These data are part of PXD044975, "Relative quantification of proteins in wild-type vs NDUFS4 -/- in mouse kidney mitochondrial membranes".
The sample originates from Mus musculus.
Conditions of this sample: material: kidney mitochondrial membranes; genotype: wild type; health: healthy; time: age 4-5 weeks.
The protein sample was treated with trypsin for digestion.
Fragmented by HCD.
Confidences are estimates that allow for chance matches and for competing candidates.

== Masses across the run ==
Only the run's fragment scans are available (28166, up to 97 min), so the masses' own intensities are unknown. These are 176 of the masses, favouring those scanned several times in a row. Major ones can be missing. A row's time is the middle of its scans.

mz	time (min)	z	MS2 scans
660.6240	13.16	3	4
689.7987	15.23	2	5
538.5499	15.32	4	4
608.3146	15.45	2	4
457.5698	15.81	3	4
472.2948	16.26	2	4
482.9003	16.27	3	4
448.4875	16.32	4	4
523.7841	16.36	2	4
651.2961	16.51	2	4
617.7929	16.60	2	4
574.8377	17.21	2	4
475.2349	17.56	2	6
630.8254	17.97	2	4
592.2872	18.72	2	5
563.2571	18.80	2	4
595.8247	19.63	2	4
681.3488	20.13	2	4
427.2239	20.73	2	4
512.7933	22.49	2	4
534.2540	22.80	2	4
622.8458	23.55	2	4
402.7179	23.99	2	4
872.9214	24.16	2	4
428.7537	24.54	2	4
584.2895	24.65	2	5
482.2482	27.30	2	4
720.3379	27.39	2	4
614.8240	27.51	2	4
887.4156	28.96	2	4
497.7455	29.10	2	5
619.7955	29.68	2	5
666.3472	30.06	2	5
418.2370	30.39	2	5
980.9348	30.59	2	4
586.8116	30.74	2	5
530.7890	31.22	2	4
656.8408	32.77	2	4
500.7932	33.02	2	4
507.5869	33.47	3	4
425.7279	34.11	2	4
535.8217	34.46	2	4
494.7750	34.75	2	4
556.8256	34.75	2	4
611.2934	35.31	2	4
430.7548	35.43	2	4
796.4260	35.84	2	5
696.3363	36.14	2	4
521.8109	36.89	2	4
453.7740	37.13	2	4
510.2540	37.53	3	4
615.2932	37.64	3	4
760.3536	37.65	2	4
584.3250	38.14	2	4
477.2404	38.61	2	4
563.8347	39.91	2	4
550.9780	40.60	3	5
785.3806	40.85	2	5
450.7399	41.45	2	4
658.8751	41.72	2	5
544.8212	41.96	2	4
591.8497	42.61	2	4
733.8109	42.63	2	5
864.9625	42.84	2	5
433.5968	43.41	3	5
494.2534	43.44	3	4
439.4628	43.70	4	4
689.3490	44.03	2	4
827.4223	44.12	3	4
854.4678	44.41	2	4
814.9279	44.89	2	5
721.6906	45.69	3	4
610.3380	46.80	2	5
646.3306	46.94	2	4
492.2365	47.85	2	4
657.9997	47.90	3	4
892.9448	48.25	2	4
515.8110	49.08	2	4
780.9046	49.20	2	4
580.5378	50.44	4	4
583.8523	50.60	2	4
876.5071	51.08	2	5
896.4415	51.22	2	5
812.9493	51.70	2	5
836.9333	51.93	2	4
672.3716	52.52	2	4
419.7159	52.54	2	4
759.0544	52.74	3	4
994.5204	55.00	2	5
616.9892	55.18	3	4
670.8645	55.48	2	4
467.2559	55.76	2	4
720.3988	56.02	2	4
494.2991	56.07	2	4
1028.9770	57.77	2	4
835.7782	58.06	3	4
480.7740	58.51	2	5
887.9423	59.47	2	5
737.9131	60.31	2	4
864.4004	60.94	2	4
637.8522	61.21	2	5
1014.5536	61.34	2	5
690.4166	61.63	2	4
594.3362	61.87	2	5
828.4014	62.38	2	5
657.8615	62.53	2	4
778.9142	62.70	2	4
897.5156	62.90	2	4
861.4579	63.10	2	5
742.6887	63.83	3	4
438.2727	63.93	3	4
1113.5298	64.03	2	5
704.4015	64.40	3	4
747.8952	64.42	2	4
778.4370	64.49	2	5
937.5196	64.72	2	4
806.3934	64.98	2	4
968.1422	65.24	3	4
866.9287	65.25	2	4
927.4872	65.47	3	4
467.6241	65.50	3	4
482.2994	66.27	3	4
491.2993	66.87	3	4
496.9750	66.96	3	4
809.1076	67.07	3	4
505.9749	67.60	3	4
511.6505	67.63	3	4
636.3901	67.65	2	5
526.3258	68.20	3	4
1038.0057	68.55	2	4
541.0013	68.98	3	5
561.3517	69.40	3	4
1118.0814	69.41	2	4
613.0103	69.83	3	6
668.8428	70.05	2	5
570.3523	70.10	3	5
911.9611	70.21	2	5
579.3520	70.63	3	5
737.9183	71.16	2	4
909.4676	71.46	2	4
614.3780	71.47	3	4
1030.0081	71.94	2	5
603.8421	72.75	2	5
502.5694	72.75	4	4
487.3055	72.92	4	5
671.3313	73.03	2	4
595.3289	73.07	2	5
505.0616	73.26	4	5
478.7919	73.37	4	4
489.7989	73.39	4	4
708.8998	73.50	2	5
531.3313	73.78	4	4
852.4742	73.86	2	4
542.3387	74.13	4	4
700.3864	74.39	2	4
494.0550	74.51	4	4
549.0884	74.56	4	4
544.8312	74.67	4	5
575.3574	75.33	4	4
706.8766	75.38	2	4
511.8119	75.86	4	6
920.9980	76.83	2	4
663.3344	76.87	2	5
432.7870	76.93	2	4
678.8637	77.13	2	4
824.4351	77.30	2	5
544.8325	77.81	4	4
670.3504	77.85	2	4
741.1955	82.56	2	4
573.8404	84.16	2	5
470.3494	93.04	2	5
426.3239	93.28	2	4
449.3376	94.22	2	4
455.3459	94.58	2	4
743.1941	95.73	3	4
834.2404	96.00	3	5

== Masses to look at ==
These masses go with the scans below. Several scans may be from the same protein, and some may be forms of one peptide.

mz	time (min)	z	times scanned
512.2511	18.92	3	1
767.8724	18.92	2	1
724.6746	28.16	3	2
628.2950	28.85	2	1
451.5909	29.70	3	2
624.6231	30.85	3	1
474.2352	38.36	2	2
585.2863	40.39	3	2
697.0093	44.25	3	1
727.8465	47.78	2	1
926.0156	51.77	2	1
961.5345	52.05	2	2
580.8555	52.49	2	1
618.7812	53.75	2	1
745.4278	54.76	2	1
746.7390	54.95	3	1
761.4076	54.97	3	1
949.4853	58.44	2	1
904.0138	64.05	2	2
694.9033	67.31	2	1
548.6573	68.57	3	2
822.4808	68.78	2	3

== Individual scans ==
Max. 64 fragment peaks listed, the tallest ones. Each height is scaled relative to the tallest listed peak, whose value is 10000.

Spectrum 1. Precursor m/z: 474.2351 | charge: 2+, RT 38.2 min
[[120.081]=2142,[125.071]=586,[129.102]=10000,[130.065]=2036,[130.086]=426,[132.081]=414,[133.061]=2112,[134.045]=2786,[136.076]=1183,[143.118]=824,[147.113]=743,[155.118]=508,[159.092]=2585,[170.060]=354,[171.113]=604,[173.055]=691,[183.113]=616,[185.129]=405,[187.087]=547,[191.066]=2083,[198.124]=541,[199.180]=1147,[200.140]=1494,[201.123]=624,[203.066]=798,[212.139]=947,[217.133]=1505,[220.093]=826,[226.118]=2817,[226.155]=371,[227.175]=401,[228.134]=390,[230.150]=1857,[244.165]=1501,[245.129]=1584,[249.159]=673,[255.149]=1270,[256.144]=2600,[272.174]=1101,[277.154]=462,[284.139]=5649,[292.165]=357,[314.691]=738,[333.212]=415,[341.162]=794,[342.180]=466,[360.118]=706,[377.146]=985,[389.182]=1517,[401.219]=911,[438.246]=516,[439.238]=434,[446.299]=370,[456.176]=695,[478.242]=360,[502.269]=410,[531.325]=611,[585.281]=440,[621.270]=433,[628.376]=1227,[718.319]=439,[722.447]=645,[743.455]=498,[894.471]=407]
Best match: TKPFPWGD, probability 98%
Ion assignments: y1 (134.045) | immonium W (159.092) | immonium F (120.081) | y2 (191.066) | b2 (230.150) | y3 (377.146) | b2-H2O (212.139) | internal-PWG (341.162) | y2-H2O (173.055) | internal-PFP (342.180) | internal-PFPWG (585.281) | y6 (718.319) | y5 (621.270)

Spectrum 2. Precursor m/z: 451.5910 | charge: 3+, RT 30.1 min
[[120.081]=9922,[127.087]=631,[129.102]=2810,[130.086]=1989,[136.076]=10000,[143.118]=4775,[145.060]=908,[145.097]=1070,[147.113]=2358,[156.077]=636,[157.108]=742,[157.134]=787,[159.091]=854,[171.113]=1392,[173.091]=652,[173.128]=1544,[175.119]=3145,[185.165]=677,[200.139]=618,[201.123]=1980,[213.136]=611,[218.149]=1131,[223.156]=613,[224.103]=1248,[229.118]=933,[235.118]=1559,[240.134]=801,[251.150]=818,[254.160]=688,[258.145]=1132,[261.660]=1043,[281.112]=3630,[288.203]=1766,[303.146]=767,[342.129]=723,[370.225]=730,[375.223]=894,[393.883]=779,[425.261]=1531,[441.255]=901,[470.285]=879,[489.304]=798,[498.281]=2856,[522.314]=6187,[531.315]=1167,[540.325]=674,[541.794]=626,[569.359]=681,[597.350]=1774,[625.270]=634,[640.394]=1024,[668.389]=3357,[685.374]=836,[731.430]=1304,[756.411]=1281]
Best match: RPPFVAYPHLR, probability 99%
Ion assignments: immonium Y (136.076) | immonium F (120.081) | y4 (522.314) | internal-VA-CO (143.118) | b6 (668.389) | y1 (175.119) | b4 (498.281) | b5 (597.350) | y2 (288.203) | internal-PH (235.118) | y3 (425.261) | internal-VA (171.113) | y6 (756.411) | y4²⁺ (261.660) | a6 (640.394) | a4 (470.285) | y5 (685.374) | internal-HL (251.150) | y1-H2O (157.108) | b2 (254.160) | a5 (569.359) | y9-NH3²⁺ (541.794) | internal-HL-CO (223.156) | y3²⁺ (213.136)

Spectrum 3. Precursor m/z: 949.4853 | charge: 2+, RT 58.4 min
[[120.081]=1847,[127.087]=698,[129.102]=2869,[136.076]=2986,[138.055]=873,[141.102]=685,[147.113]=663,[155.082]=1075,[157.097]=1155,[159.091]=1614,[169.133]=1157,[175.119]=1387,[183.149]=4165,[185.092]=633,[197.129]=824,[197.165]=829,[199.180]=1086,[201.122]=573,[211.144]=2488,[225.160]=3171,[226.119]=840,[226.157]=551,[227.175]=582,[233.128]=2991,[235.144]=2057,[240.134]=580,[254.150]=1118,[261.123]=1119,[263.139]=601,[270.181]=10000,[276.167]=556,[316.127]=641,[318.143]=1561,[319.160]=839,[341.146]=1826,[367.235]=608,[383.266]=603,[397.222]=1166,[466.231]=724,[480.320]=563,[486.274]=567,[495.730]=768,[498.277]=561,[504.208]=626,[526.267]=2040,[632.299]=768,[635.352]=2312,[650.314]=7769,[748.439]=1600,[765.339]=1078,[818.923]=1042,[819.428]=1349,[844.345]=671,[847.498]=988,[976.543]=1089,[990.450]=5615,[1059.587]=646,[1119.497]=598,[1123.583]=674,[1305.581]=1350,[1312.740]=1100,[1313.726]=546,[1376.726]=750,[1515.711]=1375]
Best match: GVILPIWEPQDPSFGDK, probability 99%
Ion assignments: b3 (270.181) | y6 (650.314) | y9 (990.450) | internal-LP-CO (183.149) | a2 (129.102) | internal-LP (211.144) | internal-PIWE (526.267) | immonium F (120.081) | internal-PQD (341.146) | immonium W (159.091) | y13 (1515.711) | y11 (1305.581) | internal-PIW (397.222) | b2 (157.097) | internal-IL-CO (199.180) | y7 (765.339) | internal-PQ (226.119) | y3 (319.160) | y9²⁺ (495.730) | y6-H2O (632.299) | y4 (466.231) | y1 (147.113) | internal-WE (316.127) | internal-PS (185.092) | internal-PSFGD (504.208) | b4 (383.266) | y10 (1119.497) | internal-IL (227.175) | b5 (480.320)

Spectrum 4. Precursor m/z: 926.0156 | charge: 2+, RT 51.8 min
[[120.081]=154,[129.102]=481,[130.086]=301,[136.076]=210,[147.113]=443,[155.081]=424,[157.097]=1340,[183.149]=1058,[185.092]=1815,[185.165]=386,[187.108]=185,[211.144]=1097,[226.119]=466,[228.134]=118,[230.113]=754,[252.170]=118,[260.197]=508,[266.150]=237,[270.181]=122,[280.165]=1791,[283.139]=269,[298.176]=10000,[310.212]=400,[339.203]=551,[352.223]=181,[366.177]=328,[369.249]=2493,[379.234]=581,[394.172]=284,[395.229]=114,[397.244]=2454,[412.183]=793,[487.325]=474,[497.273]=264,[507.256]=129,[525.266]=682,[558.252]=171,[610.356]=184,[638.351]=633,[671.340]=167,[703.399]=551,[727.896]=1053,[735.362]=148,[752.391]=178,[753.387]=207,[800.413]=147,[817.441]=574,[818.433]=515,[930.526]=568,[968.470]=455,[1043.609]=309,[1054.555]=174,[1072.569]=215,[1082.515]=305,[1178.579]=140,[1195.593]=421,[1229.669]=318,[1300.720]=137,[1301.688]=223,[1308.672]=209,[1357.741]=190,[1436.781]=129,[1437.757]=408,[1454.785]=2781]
Best match: SPLVPGAGEIINTDNIIK, probability 99%
Ion assignments: b3 (298.176) | y14 (1454.785) | a4 (369.249) | b4 (397.244) | b2 (185.092) | b3-H2O (280.165) | a2 (157.097) | internal-PL (211.144) | internal-PL-CO (183.149) | y14²⁺ (727.896) | internal-PGAGE (412.183) | internal-PGAGEI (525.266) | b4-H2O (379.234) | y7 (817.441) | y8 (930.526) | y6 (703.399) | y2 (260.197) | y1-H2O (129.102) | y4 (487.325) | internal-PGA (226.119) | y1 (147.113) | internal-PG (155.081) | y14-NH3 (1437.757) | internal-PLV (310.212) | y11 (1229.669) | y9 (1043.609) | y1-NH3 (130.086) | internal-PGAG (283.139) | y13 (1357.741) | y7-NH3 (800.413) | y12 (1300.720) | y14-H2O (1436.781) | a3 (270.181) | internal-IN (228.134)

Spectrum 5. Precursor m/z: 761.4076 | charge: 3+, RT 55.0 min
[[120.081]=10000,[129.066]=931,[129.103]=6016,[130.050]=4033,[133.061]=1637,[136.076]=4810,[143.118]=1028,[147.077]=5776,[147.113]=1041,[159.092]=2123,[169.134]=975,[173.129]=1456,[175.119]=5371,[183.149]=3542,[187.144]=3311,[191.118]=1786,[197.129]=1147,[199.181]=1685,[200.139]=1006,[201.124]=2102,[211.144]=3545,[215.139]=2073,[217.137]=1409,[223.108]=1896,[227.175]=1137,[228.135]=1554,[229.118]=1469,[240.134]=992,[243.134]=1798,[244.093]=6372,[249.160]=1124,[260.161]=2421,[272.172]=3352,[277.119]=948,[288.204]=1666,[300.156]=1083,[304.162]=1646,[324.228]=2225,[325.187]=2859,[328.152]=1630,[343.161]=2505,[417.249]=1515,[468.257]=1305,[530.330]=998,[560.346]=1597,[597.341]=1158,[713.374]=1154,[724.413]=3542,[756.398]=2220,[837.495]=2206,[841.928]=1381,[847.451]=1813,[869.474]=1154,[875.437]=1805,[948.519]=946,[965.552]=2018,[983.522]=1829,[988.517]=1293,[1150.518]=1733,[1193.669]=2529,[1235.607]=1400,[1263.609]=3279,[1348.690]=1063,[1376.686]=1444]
Best match: DQVLKEYLDNVQLGHILER, probability 99%
Ion assignments: b2 (244.093) | y1 (175.119) | immonium Y (136.076) | y6 (724.413) | b3 (343.161) | y7 (837.495) | y8 (965.552) | y2 (304.162) | y3 (417.249) | y4 (530.330) | y8-NH3 (948.519)

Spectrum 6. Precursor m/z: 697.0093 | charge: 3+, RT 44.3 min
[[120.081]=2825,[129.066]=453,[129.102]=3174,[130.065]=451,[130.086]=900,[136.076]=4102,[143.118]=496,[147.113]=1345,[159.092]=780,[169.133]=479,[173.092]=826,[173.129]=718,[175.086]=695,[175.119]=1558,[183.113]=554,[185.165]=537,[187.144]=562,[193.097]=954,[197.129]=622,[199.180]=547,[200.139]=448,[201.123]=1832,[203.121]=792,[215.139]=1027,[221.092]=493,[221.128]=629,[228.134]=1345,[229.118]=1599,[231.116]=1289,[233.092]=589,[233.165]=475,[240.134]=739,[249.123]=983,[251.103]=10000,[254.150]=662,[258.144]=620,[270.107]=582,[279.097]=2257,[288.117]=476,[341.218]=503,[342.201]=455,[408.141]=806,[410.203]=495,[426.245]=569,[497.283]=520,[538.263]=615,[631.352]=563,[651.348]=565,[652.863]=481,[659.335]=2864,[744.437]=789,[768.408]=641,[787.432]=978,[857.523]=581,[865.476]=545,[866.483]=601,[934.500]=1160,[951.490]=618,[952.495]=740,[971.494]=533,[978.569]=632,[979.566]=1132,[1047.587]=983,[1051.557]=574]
Best match: DYEFTEGTVIFKPGETQK, probability 90%
Ion assignments: a2 (251.103) | immonium Y (136.076) | y1-H2O (129.102) | y6 (659.335) | immonium F (120.081) | b2 (279.097) | internal-TV (201.123) | y1 (147.113) | y8 (934.500) | y9 (1047.587) | internal-FT (249.123) | y7 (787.432) | y1-NH3 (130.086) | b3 (408.141) | internal-TV-CO (173.129) | internal-FT-CO (221.128) | y2-NH3 (258.144) | internal-TEG-H2O (270.107) | internal-TV-H2O (183.113) | y12²⁺ (652.863) | internal-TEG (288.117)

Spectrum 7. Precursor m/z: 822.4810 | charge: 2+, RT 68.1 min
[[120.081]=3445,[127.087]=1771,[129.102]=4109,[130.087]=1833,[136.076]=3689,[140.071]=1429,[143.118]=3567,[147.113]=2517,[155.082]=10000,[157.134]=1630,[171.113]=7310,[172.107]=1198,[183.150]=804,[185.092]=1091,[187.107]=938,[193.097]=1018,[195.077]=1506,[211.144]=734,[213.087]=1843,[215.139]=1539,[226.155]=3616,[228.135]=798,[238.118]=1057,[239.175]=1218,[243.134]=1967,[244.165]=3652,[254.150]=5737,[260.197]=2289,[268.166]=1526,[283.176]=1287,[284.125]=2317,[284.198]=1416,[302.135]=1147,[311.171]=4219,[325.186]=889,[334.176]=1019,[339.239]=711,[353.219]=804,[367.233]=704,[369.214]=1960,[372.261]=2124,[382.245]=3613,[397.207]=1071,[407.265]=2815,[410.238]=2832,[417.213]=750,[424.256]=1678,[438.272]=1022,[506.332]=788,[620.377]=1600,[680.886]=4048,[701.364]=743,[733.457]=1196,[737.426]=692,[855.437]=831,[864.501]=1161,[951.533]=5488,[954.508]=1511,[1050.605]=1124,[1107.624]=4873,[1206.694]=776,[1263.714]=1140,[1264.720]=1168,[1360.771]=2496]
Best match: VALPGVGVSMLNVFLK, probability 99%
Ion assignments: b2 (171.113) | internal-PGV (254.150) | y8 (951.533) | y10 (1107.624) | internal-PGVG (311.171) | y1-H2O (129.102) | y13²⁺ (680.886) | a2 (143.118) | immonium F (120.081) | internal-PGVGV (410.238) | y3 (407.265) | y1 (147.113) | y13 (1360.771) | y2 (260.197) | y1-NH3 (130.087) | y5 (620.377) | internal-LPG (268.166) | b3 (284.198) | y6 (733.457) | y12 isotope (1264.720) | y7 (864.501) | y12 (1263.714) | y9 (1050.605) | b5 (438.272) | y4 (506.332) | y11 (1206.694) | internal-LPGV (367.233) | y14²⁺ (737.426)

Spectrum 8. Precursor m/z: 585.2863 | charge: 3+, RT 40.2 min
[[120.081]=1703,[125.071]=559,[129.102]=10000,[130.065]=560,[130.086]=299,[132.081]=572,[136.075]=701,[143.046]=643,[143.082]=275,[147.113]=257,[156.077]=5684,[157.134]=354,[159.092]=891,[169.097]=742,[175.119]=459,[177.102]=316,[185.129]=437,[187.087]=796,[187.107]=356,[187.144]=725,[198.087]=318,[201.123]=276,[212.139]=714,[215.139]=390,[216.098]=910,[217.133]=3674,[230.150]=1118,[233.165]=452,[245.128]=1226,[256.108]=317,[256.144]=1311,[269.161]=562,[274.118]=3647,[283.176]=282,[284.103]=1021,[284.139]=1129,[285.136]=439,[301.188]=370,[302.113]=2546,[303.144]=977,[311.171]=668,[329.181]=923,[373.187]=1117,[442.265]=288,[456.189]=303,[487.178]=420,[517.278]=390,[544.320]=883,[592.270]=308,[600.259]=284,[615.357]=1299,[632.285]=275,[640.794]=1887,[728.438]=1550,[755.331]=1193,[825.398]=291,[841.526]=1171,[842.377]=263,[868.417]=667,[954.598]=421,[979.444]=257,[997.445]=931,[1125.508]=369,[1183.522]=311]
Compared with scan 1, this peptide measures about 806.38 Da heavier. Recurring here: that scan's b2. Shifted by that mass: scan 1's y2 to 997.445 (y9 here), y3 to 1183.522 (y10 here).
Best match: TKPFPWGDGNHTLFH, probability 98%
Ion assignments: y1 (156.077) | y11²⁺ (640.794) | immonium F (120.081) | b2 (230.150) | y2 (303.144) | y9 (997.445) | immonium W (159.092) | b2-H2O (212.139) | y2-H2O (285.136) | y4 (517.278) | y10 (1183.522) | y10²⁺ (592.270) | internal-PWGD (456.189) | y7 (825.398) | y11-NH3²⁺ (632.285) | y9-H2O (979.444)

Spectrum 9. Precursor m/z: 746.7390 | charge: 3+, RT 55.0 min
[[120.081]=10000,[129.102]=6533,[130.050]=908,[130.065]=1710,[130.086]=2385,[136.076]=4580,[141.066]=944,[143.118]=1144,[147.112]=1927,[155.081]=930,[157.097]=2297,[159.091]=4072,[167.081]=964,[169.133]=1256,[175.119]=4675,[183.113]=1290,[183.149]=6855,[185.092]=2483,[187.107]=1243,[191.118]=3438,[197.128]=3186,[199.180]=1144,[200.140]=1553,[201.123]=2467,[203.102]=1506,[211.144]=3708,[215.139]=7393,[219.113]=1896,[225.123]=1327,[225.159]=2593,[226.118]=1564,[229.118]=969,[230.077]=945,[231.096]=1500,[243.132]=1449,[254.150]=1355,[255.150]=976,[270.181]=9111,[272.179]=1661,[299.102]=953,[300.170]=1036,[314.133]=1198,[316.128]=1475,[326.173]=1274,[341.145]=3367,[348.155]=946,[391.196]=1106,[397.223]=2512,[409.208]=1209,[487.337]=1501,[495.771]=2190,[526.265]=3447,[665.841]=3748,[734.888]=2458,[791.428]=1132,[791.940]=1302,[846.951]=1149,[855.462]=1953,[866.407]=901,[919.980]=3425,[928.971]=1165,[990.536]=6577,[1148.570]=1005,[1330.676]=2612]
Compared with scan 3, this peptide measures about 340.24 Da heavier. The peaks in common include scan 3's b2 and b3. Shifted by that mass, divided by the ion's charge: scan 3's y6 to 990.536 (y9 here), y9 to 1330.676 (y12 here), y9²⁺ to 665.841 (y12²⁺ here).
Best match: GVILPIWEPQDPSFGDKIAR, probability 90%
Ion assignments: immonium F (120.081) | b3 (270.181) | y9 (990.536) | a2 (129.102) | y1 (175.119) | immonium W (159.091) | y12²⁺ (665.841) | internal-PIWE (526.265) | internal-PQD (341.145) | y12 (1330.676) | internal-PIW (397.223) | b2 (157.097) | y9²⁺ (495.771) | y4 (487.337)

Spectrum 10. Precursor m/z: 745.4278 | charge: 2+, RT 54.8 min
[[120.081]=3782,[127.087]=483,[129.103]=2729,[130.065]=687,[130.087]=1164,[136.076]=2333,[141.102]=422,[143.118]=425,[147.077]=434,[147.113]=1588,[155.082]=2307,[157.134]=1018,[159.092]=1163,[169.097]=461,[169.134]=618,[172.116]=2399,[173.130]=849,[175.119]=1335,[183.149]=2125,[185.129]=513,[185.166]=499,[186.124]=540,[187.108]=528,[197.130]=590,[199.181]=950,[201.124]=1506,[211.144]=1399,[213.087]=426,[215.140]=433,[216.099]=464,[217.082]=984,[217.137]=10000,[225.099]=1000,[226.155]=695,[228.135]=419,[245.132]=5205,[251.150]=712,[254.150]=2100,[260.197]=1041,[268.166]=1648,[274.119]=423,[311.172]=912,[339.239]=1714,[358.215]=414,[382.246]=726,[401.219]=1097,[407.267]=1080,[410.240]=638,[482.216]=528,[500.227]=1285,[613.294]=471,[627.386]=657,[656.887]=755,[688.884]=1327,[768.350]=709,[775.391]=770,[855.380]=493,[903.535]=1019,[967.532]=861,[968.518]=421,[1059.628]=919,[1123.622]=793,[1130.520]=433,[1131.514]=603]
Against scan 7, the neutral mass is about 154.11 Da lighter. Shared peaks include scan 7's y1, y2 and y3.
Best match: LPGVGVSM(ox)LNVFLK, probability 99%
Ion assignments: immonium F (120.081) | y1-H2O (129.103) | a2 (183.149) | internal-PGV (254.150) | b3 (268.166) | y1 (147.113) | b2 (211.144) | y13²⁺ (688.884) | y1-NH3 (130.087) | y3 (407.267) | y2 (260.197) | y8-CH4SO (903.535) | y10-CH4SO (1059.628) | internal-PGVG (311.172) | y8 (967.532) | y10 (1123.622) | y13-CH4SO²⁺ (656.887) | internal-PGVGV (410.240)

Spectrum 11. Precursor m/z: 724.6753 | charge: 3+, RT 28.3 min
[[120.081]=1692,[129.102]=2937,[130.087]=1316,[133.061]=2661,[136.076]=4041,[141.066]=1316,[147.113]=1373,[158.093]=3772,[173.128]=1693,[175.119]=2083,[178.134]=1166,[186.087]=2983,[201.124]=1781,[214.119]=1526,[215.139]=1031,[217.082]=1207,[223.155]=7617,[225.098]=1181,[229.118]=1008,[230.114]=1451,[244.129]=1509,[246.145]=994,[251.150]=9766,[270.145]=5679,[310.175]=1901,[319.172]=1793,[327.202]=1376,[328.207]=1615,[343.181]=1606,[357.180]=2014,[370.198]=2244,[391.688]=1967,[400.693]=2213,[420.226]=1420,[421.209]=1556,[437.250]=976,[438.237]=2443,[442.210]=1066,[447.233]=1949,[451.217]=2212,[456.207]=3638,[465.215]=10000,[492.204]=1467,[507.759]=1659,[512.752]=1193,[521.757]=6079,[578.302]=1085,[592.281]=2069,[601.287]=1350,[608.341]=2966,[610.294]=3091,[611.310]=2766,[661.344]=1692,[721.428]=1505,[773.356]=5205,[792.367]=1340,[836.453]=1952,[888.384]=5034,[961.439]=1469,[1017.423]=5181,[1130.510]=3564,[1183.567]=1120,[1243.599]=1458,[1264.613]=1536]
Best match: HLHSTHSELLEDYYQSGR, probability 99%
Ion assignments: b8²⁺ (465.215) | b2 (251.150) | a2 (223.155) | b9²⁺ (521.757) | y6 (773.356) | y8 (1017.423) | y7 (888.384) | immonium Y (136.076) | y1-NH3 (158.093) | b8-H2O²⁺ (456.207) | y9 (1130.510) | y5 (610.294) | b3-H2O (370.198) | b7²⁺ (400.693) | y1 (175.119) | y5-H2O (592.281) | b6²⁺ (357.180) | b7-H2O²⁺ (391.688) | y4 (447.233) | y3 (319.172) | y16²⁺ (961.439) | y10 (1243.599) | internal-SE (217.082) | b9-H2O²⁺ (512.752) | internal-HS (225.098) | b10²⁺ (578.302) | b4-H2O²⁺ (229.118)

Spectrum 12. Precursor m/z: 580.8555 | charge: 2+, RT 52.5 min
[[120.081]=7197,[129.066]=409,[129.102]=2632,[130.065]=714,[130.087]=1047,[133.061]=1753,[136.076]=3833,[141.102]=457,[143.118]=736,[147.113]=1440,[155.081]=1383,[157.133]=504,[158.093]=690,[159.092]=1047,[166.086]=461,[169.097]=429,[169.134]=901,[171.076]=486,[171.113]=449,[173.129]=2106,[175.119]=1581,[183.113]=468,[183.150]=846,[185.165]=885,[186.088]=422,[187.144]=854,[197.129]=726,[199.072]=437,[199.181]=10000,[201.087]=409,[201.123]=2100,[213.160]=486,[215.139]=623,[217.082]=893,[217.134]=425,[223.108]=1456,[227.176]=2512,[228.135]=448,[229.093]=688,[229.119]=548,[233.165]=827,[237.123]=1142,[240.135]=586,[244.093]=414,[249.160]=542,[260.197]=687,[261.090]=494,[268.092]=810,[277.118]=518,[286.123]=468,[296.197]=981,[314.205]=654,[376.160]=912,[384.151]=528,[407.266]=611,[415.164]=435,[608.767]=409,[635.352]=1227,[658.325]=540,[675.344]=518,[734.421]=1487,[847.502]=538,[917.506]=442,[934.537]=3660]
Best match: LISLVNNFLK, probability 99%
Ion assignments: a2 (199.181) | immonium F (120.081) | y8 (934.537) | y1-H2O (129.102) | b2 (227.176) | internal-IS-CO (173.129) | internal-IS (201.123) | y6 (734.421) | y1 (147.113) | y5 (635.352) | y1-NH3 (130.087) | b3-H2O (296.197) | internal-NNF (376.160) | internal-LV-CO (185.165) | internal-NN (229.093) | y2 (260.197) | b3 (314.205) | y3 (407.266) | y7 (847.502) | internal-LV (213.160) | internal-IS-H2O (183.113) | y8-NH3 (917.506)

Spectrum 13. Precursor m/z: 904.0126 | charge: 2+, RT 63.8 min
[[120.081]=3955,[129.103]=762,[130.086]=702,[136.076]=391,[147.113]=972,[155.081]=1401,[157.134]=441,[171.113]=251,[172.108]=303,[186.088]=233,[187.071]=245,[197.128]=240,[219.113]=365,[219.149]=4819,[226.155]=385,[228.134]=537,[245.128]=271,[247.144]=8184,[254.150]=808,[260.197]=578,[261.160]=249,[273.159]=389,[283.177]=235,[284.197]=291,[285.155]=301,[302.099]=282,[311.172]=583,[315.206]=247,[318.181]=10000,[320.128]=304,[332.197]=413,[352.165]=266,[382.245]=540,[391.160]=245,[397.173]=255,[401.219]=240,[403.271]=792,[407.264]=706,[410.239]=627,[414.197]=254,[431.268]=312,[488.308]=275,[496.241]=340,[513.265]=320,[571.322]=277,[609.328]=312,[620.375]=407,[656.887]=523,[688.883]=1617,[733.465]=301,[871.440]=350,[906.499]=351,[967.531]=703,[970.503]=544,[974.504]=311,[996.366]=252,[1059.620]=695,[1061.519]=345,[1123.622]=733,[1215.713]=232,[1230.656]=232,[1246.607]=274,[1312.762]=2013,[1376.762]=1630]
Compared with scan 10, the neutral mass is about 317.17 Da heavier. Recurring here: scan 10's y1, y2, y3, y8, y10 and y13²⁺.
Best match: FVALPGVGVSM(ox)LNVFLK, probability 99%
Ion assignments: b3 (318.181) | b2 (247.144) | a2 (219.149) | immonium F (120.081) | y13-CH4SO (1312.762) | y13 (1376.762) | y13²⁺ (688.883) | internal-PG (155.081) | y1 (147.113) | internal-PGV (254.150) | a4 (403.271) | y1-H2O (129.103) | y10 (1123.622) | y3 (407.264) | y8 (967.531) | y1-NH3 (130.086) | y10-CH4SO (1059.620) | internal-PGVGV (410.239) | internal-PGVG (311.172) | y2 (260.197) | internal-LN (228.134) | y13-CH4SO²⁺ (656.887) | y5 (620.375) | b4 (431.268) | y6 (733.465) | internal-VAL (284.197) | internal-VA (171.113) | internal-FL (261.160) | y12-CH4SO (1215.713)

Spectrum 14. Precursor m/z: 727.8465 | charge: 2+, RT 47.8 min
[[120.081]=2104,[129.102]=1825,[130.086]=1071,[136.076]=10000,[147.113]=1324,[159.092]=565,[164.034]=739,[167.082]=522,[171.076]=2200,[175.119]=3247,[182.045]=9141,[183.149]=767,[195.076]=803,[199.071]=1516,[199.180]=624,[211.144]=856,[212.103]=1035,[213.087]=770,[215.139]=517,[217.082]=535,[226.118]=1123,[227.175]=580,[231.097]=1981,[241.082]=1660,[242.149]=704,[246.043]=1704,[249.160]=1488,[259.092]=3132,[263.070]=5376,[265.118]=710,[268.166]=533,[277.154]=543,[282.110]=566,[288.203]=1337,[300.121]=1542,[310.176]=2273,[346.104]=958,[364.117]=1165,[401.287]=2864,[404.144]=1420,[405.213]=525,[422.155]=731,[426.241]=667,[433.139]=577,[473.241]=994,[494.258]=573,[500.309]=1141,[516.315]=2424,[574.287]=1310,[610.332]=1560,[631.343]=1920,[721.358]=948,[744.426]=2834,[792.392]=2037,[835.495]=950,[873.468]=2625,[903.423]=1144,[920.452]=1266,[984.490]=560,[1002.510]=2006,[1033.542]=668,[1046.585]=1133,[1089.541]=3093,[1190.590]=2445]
Best match: EEYLQAFTYYK, probability 99%
Ion assignments: immonium Y (136.076) | b2 (259.092) | y2 (310.176) | immonium F (120.081) | y6 (792.392) | a2 (231.097) | y1-H2O (129.102) | b2-H2O (241.082) | b3-H2O (404.144) | y1 (147.113) | y4 (574.287) | y7 (920.452) | y7-NH3 (903.423) | y1-NH3 (130.086) | y3 (473.241) | y5 (721.358) | b3 (422.155) | y8 (1033.542) | internal-YLQ (405.213)

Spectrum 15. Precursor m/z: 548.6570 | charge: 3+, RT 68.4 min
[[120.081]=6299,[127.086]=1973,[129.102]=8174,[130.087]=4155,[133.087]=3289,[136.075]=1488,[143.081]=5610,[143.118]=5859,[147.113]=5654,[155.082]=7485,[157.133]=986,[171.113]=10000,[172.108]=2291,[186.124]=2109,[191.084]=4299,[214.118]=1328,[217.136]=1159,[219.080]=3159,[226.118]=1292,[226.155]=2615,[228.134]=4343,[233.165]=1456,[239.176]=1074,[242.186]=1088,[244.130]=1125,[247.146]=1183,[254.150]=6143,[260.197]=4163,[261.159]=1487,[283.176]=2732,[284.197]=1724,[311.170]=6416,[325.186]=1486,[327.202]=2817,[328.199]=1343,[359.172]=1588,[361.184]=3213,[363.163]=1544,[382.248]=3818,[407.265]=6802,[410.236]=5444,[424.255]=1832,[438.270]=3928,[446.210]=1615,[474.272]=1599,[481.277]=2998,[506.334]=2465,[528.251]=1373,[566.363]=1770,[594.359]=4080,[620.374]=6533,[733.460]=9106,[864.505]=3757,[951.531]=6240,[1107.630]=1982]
Same neutral mass as scan 7, in a different charge state and at about the same time. The peaks in common include scan 7's y2, y3, y4, y5, y6, y7, y8 and y10.
Best match: VALPGVGVSMLNVFLK, probability 99%
Ion assignments: b2 (171.113) | y6 (733.460) | y1-H2O (129.102) | internal-PG (155.082) | y3 (407.265) | y5 (620.374) | internal-PGVG (311.170) | immonium F (120.081) | y8 (951.531) | internal-PGV (254.150) | a2 (143.118) | y1 (147.113) | internal-PGVGV (410.236) | internal-LN (228.134) | internal-SM-CO (191.084) | y2 (260.197) | y1-NH3 (130.087) | b7 (594.359) | b5 (438.270) | y7 (864.505) | internal-SM (219.080) | internal-LNV (327.202) | y4 (506.334) | internal-NV-CO (186.124) | y10 (1107.630) | internal-PG-CO (127.086) | a7 (566.363) | b3 (284.197) | internal-SMLN (446.210) | internal-LNVF (474.272) | internal-MLN (359.172) | internal-FL (261.159) | internal-FL-CO (233.165) | internal-NV (214.118) | internal-GVS-H2O (226.118) | internal-VF (247.146) | internal-GVS (244.130) | y2-H2O (242.186)

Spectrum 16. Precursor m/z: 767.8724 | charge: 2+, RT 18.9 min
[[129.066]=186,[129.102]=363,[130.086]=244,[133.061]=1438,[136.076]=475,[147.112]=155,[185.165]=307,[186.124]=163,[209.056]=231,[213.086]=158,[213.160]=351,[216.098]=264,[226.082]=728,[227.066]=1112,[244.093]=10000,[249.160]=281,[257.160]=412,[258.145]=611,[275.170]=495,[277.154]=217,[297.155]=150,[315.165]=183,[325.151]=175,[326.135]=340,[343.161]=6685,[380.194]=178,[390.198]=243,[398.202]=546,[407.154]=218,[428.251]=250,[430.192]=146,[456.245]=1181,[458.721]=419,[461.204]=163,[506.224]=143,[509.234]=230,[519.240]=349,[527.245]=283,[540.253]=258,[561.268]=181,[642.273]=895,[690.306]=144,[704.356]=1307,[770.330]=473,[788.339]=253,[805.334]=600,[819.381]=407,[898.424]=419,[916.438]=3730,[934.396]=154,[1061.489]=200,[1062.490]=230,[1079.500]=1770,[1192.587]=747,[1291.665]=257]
Best match: DQVIYPDGKEDQK, probability 99%
Ion assignments: b2 (244.093) | b3 (343.161) | y8 (916.438) | y9 (1079.500) | y6 (704.356) | b4 (456.245) | b2-NH3 (227.066) | internal-PDGKED (642.273) | y10 (1192.587) | b2-H2O (226.082) | y2-NH3 (258.145) | internal-PDGK (398.202) | y2 (275.170) | immonium Y (136.076) | y8-H2O (898.424) | y8²⁺ (458.721) | y2-H2O (257.160) | y7 (819.381) | y1-H2O (129.102) | internal-VI (213.160) | y4 (519.240) | b3-NH3 (326.135) | internal-VI-CO (185.165) | internal-PDGKE (527.245) | internal-IY-CO (249.160) | a2 (216.098) | y9²⁺ (540.253) | a4 (428.251) | y1-NH3 (130.086) | y3 (390.198) | y9-H2O isotope (1062.490) | internal-IY (277.154) | y9-H2O (1061.489) | a3 (315.165) | b3-H2O (325.151) | internal-GK (186.124) | internal-PD (213.086) | y1 (147.112) | internal-DGKE (430.192)

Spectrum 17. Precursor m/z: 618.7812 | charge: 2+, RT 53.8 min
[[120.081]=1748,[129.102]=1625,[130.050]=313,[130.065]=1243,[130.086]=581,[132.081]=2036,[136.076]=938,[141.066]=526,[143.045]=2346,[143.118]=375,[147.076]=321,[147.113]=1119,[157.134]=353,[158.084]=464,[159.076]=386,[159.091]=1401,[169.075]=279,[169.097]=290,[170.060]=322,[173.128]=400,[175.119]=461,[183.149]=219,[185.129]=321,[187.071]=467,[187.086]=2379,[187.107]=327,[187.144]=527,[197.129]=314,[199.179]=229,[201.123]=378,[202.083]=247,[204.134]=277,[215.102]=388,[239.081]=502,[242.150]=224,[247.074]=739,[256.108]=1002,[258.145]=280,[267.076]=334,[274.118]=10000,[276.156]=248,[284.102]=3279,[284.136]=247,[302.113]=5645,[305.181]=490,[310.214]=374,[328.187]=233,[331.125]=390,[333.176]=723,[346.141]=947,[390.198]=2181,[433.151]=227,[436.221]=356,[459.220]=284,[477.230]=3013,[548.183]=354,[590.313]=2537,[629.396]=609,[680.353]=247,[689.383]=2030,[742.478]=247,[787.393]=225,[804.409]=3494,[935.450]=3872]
Best match: DWMDVLSGGEK, probability 99%
Ion assignments: a2 (274.118) | b2 (302.113) | y9 (935.450) | y8 (804.409) | b2-H2O (284.102) | y5 (477.230) | y6 (590.313) | y4 (390.198) | y7 (689.383) | y1-H2O (129.102) | immonium W (159.091) | y1 (147.113) | internal-MDV (346.141) | internal-MD (247.074) | y3 (333.176) | y1-NH3 (130.086) | internal-GE (187.071) | internal-LS-CO (173.128) | internal-SGGE (331.125) | internal-DV (215.102) | internal-GE-CO (159.076) | internal-LS (201.123) | b4 (548.183) | internal-DV-CO (187.107) | y5-H2O (459.220) | y2-H2O (258.145) | y2 (276.156) | internal-SGG (202.083) | internal-DVL (328.187) | b3 (433.151)

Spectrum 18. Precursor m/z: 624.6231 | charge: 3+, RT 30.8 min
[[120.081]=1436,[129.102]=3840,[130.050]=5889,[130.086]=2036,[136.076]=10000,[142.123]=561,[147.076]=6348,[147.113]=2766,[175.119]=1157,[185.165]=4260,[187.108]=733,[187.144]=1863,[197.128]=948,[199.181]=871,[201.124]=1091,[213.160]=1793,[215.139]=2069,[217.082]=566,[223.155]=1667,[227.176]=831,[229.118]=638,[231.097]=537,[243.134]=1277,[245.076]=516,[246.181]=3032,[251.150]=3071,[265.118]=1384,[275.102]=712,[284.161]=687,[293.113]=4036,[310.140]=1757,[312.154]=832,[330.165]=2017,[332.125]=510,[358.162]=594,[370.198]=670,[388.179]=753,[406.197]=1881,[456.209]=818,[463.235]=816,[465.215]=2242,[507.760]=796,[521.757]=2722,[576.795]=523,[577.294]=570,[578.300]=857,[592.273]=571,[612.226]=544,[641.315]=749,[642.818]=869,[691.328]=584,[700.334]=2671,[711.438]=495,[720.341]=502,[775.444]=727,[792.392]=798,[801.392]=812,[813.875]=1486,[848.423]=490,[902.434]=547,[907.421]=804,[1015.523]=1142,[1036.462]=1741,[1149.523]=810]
Against scan 11, this peptide measures about 300.16 Da lighter. The peaks in common include scan 11's b2, b8²⁺, b9²⁺ and b10²⁺. Moved by the same mass: that scan's y4 to 147.076 (y1 here), y5 to 310.140 (y2 here).
Best match: HLHSTHSELLEDYYQ, probability 99%
Ion assignments: immonium Y (136.076) | y1 (147.076) | y1-NH3 (130.050) | y2-NH3 (293.113) | b2 (251.150) | b9²⁺ (521.757) | b12²⁺ (700.334) | b8²⁺ (465.215) | internal-EL-CO (215.139) | internal-SEL (330.165) | y2 (310.140) | a2 (223.155) | internal-EL (243.134) | internal-LL-CO (199.181) | b11²⁺ (642.818) | b10²⁺ (578.300) | internal-SEL-H2O (312.154) | internal-LL (227.176) | b8-H2O²⁺ (456.209) | b3-H2O (370.198) | b4-H2O²⁺ (229.118) | internal-LED (358.162) | b12-H2O²⁺ (691.328) | internal-SE (217.082) | internal-ED (245.076)

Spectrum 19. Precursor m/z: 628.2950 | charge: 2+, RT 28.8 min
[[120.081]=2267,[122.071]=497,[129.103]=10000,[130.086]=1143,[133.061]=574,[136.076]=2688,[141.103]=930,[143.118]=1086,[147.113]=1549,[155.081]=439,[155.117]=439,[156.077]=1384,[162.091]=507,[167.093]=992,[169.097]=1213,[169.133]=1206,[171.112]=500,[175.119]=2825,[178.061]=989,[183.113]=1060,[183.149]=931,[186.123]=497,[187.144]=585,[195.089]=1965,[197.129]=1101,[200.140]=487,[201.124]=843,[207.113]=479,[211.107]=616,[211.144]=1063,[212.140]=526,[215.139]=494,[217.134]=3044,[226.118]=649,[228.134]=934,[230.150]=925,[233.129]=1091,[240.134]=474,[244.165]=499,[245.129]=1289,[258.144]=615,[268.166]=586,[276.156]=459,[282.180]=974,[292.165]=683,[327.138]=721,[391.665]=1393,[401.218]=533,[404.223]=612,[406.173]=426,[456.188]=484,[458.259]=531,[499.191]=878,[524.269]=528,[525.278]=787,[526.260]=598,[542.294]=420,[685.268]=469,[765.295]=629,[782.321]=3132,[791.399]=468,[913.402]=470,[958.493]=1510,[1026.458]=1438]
Compared with scan 1, the neutral mass is about 308.12 Da heavier. Shared peaks include scan 1's b2. Shifted by that mass: scan 1's y2 to 499.191 (y5 here), y3 to 685.268 (y6 here).
Best match: TKPFPWGDGNH, probability 98%
Ion assignments: y7 (782.321) | immonium F (120.081) | y7²⁺ (391.665) | y1 (156.077) | b2 (230.150) | y5 (499.191) | y3 (327.138) | y7-NH3 (765.295) | b2-H2O (212.140) | y8-H2O²⁺ (456.188) | y6 (685.268)

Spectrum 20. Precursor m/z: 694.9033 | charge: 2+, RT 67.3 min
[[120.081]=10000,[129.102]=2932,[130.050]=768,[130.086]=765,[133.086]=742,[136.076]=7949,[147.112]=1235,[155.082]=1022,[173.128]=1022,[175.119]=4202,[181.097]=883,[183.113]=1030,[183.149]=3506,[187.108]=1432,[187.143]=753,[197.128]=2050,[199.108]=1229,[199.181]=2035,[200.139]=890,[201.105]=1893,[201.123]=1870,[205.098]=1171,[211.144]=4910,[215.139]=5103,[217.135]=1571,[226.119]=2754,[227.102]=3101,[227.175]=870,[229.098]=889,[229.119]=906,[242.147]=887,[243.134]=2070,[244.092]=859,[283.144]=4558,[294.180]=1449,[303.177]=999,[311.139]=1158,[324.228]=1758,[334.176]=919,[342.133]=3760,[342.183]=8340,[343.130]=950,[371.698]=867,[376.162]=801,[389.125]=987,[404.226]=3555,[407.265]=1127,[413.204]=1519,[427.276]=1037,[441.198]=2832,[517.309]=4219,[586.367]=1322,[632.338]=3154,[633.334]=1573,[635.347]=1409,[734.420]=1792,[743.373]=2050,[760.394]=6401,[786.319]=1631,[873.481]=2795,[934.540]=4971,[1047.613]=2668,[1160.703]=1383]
Against scan 12, the neutral mass is about 228.10 Da heavier. Shared peaks include that scan's y1, y3, y5, y6 and y8.
Best match: MPLISLVNNFLK, probability 99%
Ion assignments: immonium F (120.081) | b3 (342.183) | y8 (934.540) | y1-H2O (129.102) | y9 (1047.613) | a2 (201.105) | y6 (734.420) | internal-PLI (324.228) | y5 (635.347) | y10 (1160.703) | y1 (147.112) | y3 (407.265) | b2 (229.098) | internal-NNF (376.162) | y1-NH3 (130.086)

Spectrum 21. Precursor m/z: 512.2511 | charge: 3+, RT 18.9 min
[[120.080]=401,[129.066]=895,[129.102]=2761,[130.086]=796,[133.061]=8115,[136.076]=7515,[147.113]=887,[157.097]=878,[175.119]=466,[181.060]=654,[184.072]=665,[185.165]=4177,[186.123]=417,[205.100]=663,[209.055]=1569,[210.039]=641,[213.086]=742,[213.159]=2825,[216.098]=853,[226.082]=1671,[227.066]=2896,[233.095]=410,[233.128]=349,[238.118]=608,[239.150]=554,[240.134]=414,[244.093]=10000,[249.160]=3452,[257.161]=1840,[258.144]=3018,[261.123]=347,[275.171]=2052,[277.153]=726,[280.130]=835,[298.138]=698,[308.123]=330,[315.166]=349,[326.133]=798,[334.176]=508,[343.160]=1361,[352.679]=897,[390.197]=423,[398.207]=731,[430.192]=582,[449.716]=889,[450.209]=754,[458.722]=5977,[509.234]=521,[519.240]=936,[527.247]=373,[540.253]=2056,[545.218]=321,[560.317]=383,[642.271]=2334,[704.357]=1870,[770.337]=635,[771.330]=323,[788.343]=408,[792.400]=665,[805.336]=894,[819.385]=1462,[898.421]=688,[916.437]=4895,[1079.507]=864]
Same neutral mass as scan 16, at another charge and at about the same time. Recurring here: that scan's y3, y4, y6, y7, y8, y8²⁺, y9 and y9²⁺.
Best match: DQVIYPDGKEDQK, probability 99%
Ion assignments: b2 (244.093) | immonium Y (136.076) | y8²⁺ (458.722) | y8 (916.437) | internal-VI-CO (185.165) | internal-IY-CO (249.160) | y2-NH3 (258.144) | b2-NH3 (227.066) | internal-VI (213.159) | y1-H2O (129.102) | internal-PDGKED (642.271) | y9²⁺ (540.253) | y2 (275.171) | y6 (704.357) | y2-H2O (257.161) | b2-H2O (226.082) | y7 (819.385) | b3 (343.160) | y4 (519.240) | y6²⁺ (352.679) | y8-H2O²⁺ (449.716) | y1 (147.113) | y9 (1079.507) | a2 (216.098) | b3-NH3 (326.133) | y1-NH3 (130.086) | y8-NH3²⁺ (450.209) | internal-PD (213.086) | internal-IY (277.153) | y8-H2O (898.421) | internal-DGKE (430.192) | y3 (390.197) | internal-GK (186.123) | internal-PDGKE (527.247) | internal-YP-CO (233.128) | a3 (315.166) | internal-YP (261.123)

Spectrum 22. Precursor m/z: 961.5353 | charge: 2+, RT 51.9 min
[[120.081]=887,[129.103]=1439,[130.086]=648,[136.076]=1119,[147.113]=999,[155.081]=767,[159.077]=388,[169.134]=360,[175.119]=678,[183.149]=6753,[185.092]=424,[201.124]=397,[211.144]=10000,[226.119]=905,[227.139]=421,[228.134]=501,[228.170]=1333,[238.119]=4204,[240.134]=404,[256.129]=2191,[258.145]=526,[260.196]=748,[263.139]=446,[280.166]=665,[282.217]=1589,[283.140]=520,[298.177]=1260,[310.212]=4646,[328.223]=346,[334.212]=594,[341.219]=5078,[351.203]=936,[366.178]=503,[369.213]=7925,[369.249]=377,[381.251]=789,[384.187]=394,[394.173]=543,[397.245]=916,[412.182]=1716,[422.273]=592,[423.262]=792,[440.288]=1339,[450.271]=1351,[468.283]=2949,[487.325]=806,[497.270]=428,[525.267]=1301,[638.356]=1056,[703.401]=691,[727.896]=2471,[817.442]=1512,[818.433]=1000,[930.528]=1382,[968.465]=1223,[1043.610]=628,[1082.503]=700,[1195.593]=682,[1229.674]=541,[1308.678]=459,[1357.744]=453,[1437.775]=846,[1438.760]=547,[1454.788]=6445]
Relative to scan 4, the neutral mass is about 71.04 Da heavier. The peaks in common include scan 4's y6, y7, y8, y9, y11, y13, y14 and y14²⁺. Shifted by that mass: that scan's b2 to 256.129 (b3 here), b3 to 369.213 (b4 here), b4 to 468.283 (b5 here).
Best match: ASPLVPGAGEIINTDNIIK, probability 99%
Ion assignments: internal-PL (211.144) | b4 (369.213) | internal-PL-CO (183.149) | y14 (1454.788) | a4 (341.219) | internal-PLV (310.212) | b3-H2O (238.119) | b5 (468.283) | y14²⁺ (727.896) | b3 (256.129) | internal-PGAGE (412.182) | y7 (817.442) | y1-H2O (129.103) | y8 (930.528) | b5-H2O (450.271) | a5 (440.288) | internal-PGAGEI (525.267) | internal-SPL (298.177) | y1 (147.113) | b4-H2O (351.203) | internal-SPLV (397.245) | internal-PGA (226.119) | y4 (487.325) | internal-PG (155.081) | y2 (260.196) | y6 (703.401) | internal-SPL-H2O (280.166) | y1-NH3 (130.086) | y9 (1043.610) | y11 (1229.674) | internal-PGAG (283.140) | a3 (228.134) | y13 (1357.744) | internal-SP (185.092) | b2 (159.077)

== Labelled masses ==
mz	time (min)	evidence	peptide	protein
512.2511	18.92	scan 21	DQVIYPDGKEDQK	Abcd3
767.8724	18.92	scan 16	DQVIYPDGKEDQK	Abcd3
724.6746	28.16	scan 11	HLHSTHSELLEDYYQSGR	Abcd3
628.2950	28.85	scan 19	TKPFPWGDGNH	Cox6a1
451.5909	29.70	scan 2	RPPFVAYPHLR	Cox6a1
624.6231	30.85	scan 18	HLHSTHSELLEDYYQ	Abcd3
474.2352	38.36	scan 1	TKPFPWGD	Cox6a1
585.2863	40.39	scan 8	TKPFPWGDGNHTLFH	Cox6a1
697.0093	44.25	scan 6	DYEFTEGTVIFKPGETQK	Slc8a1
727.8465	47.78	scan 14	EEYLQAFTYYK	Abcd3
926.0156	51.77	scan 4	SPLVPGAGEIINTDNIIK	Abcd3
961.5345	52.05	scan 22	ASPLVPGAGEIINTDNIIK	Abcd3
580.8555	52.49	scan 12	LISLVNNFLK	Abcd3
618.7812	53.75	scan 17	DWMDVLSGGEK	Abcd3
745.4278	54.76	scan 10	LPGVGVSM(ox)LNVFLK	Cox6a1
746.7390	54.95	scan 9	GVILPIWEPQDPSFGDKIAR	Slc8a1
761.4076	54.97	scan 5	DQVLKEYLDNVQLGHILER	Abcd3
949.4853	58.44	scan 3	GVILPIWEPQDPSFGDK	Slc8a1
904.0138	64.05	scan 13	FVALPGVGVSM(ox)LNVFLK	Cox6a1
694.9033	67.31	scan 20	MPLISLVNNFLK	Abcd3
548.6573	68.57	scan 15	VALPGVGVSMLNVFLK	Cox6a1
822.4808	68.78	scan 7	VALPGVGVSMLNVFLK	Cox6a1

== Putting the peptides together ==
- Scans 1, 2, 7, 8, 10, 13, 15 and 19: 7 peptides of Cytochrome c oxidase subunit 6A1, mitochondrial (Cox6a1, P43024). These scans cover residues 46-62, 70-80 and 83-97 of its 111 residues.
- Scans 3, 6 and 9: 3 peptides of Sodium/calcium exchanger 1 (Slc8a1, P70414). These scans cover residues 55-74 and 453-470 of its 970 residues.
- Scans 4, 5, 11, 12, 14, 16, 17, 18, 20, 21 and 22: 10 peptides of ATP-binding cassette sub-family D member 3 (Abcd3, P55096). These scans cover residues 133-144, 164-174, 345-362, 423-441, 521-533, 539-557 and 566-576 of its 659 residues.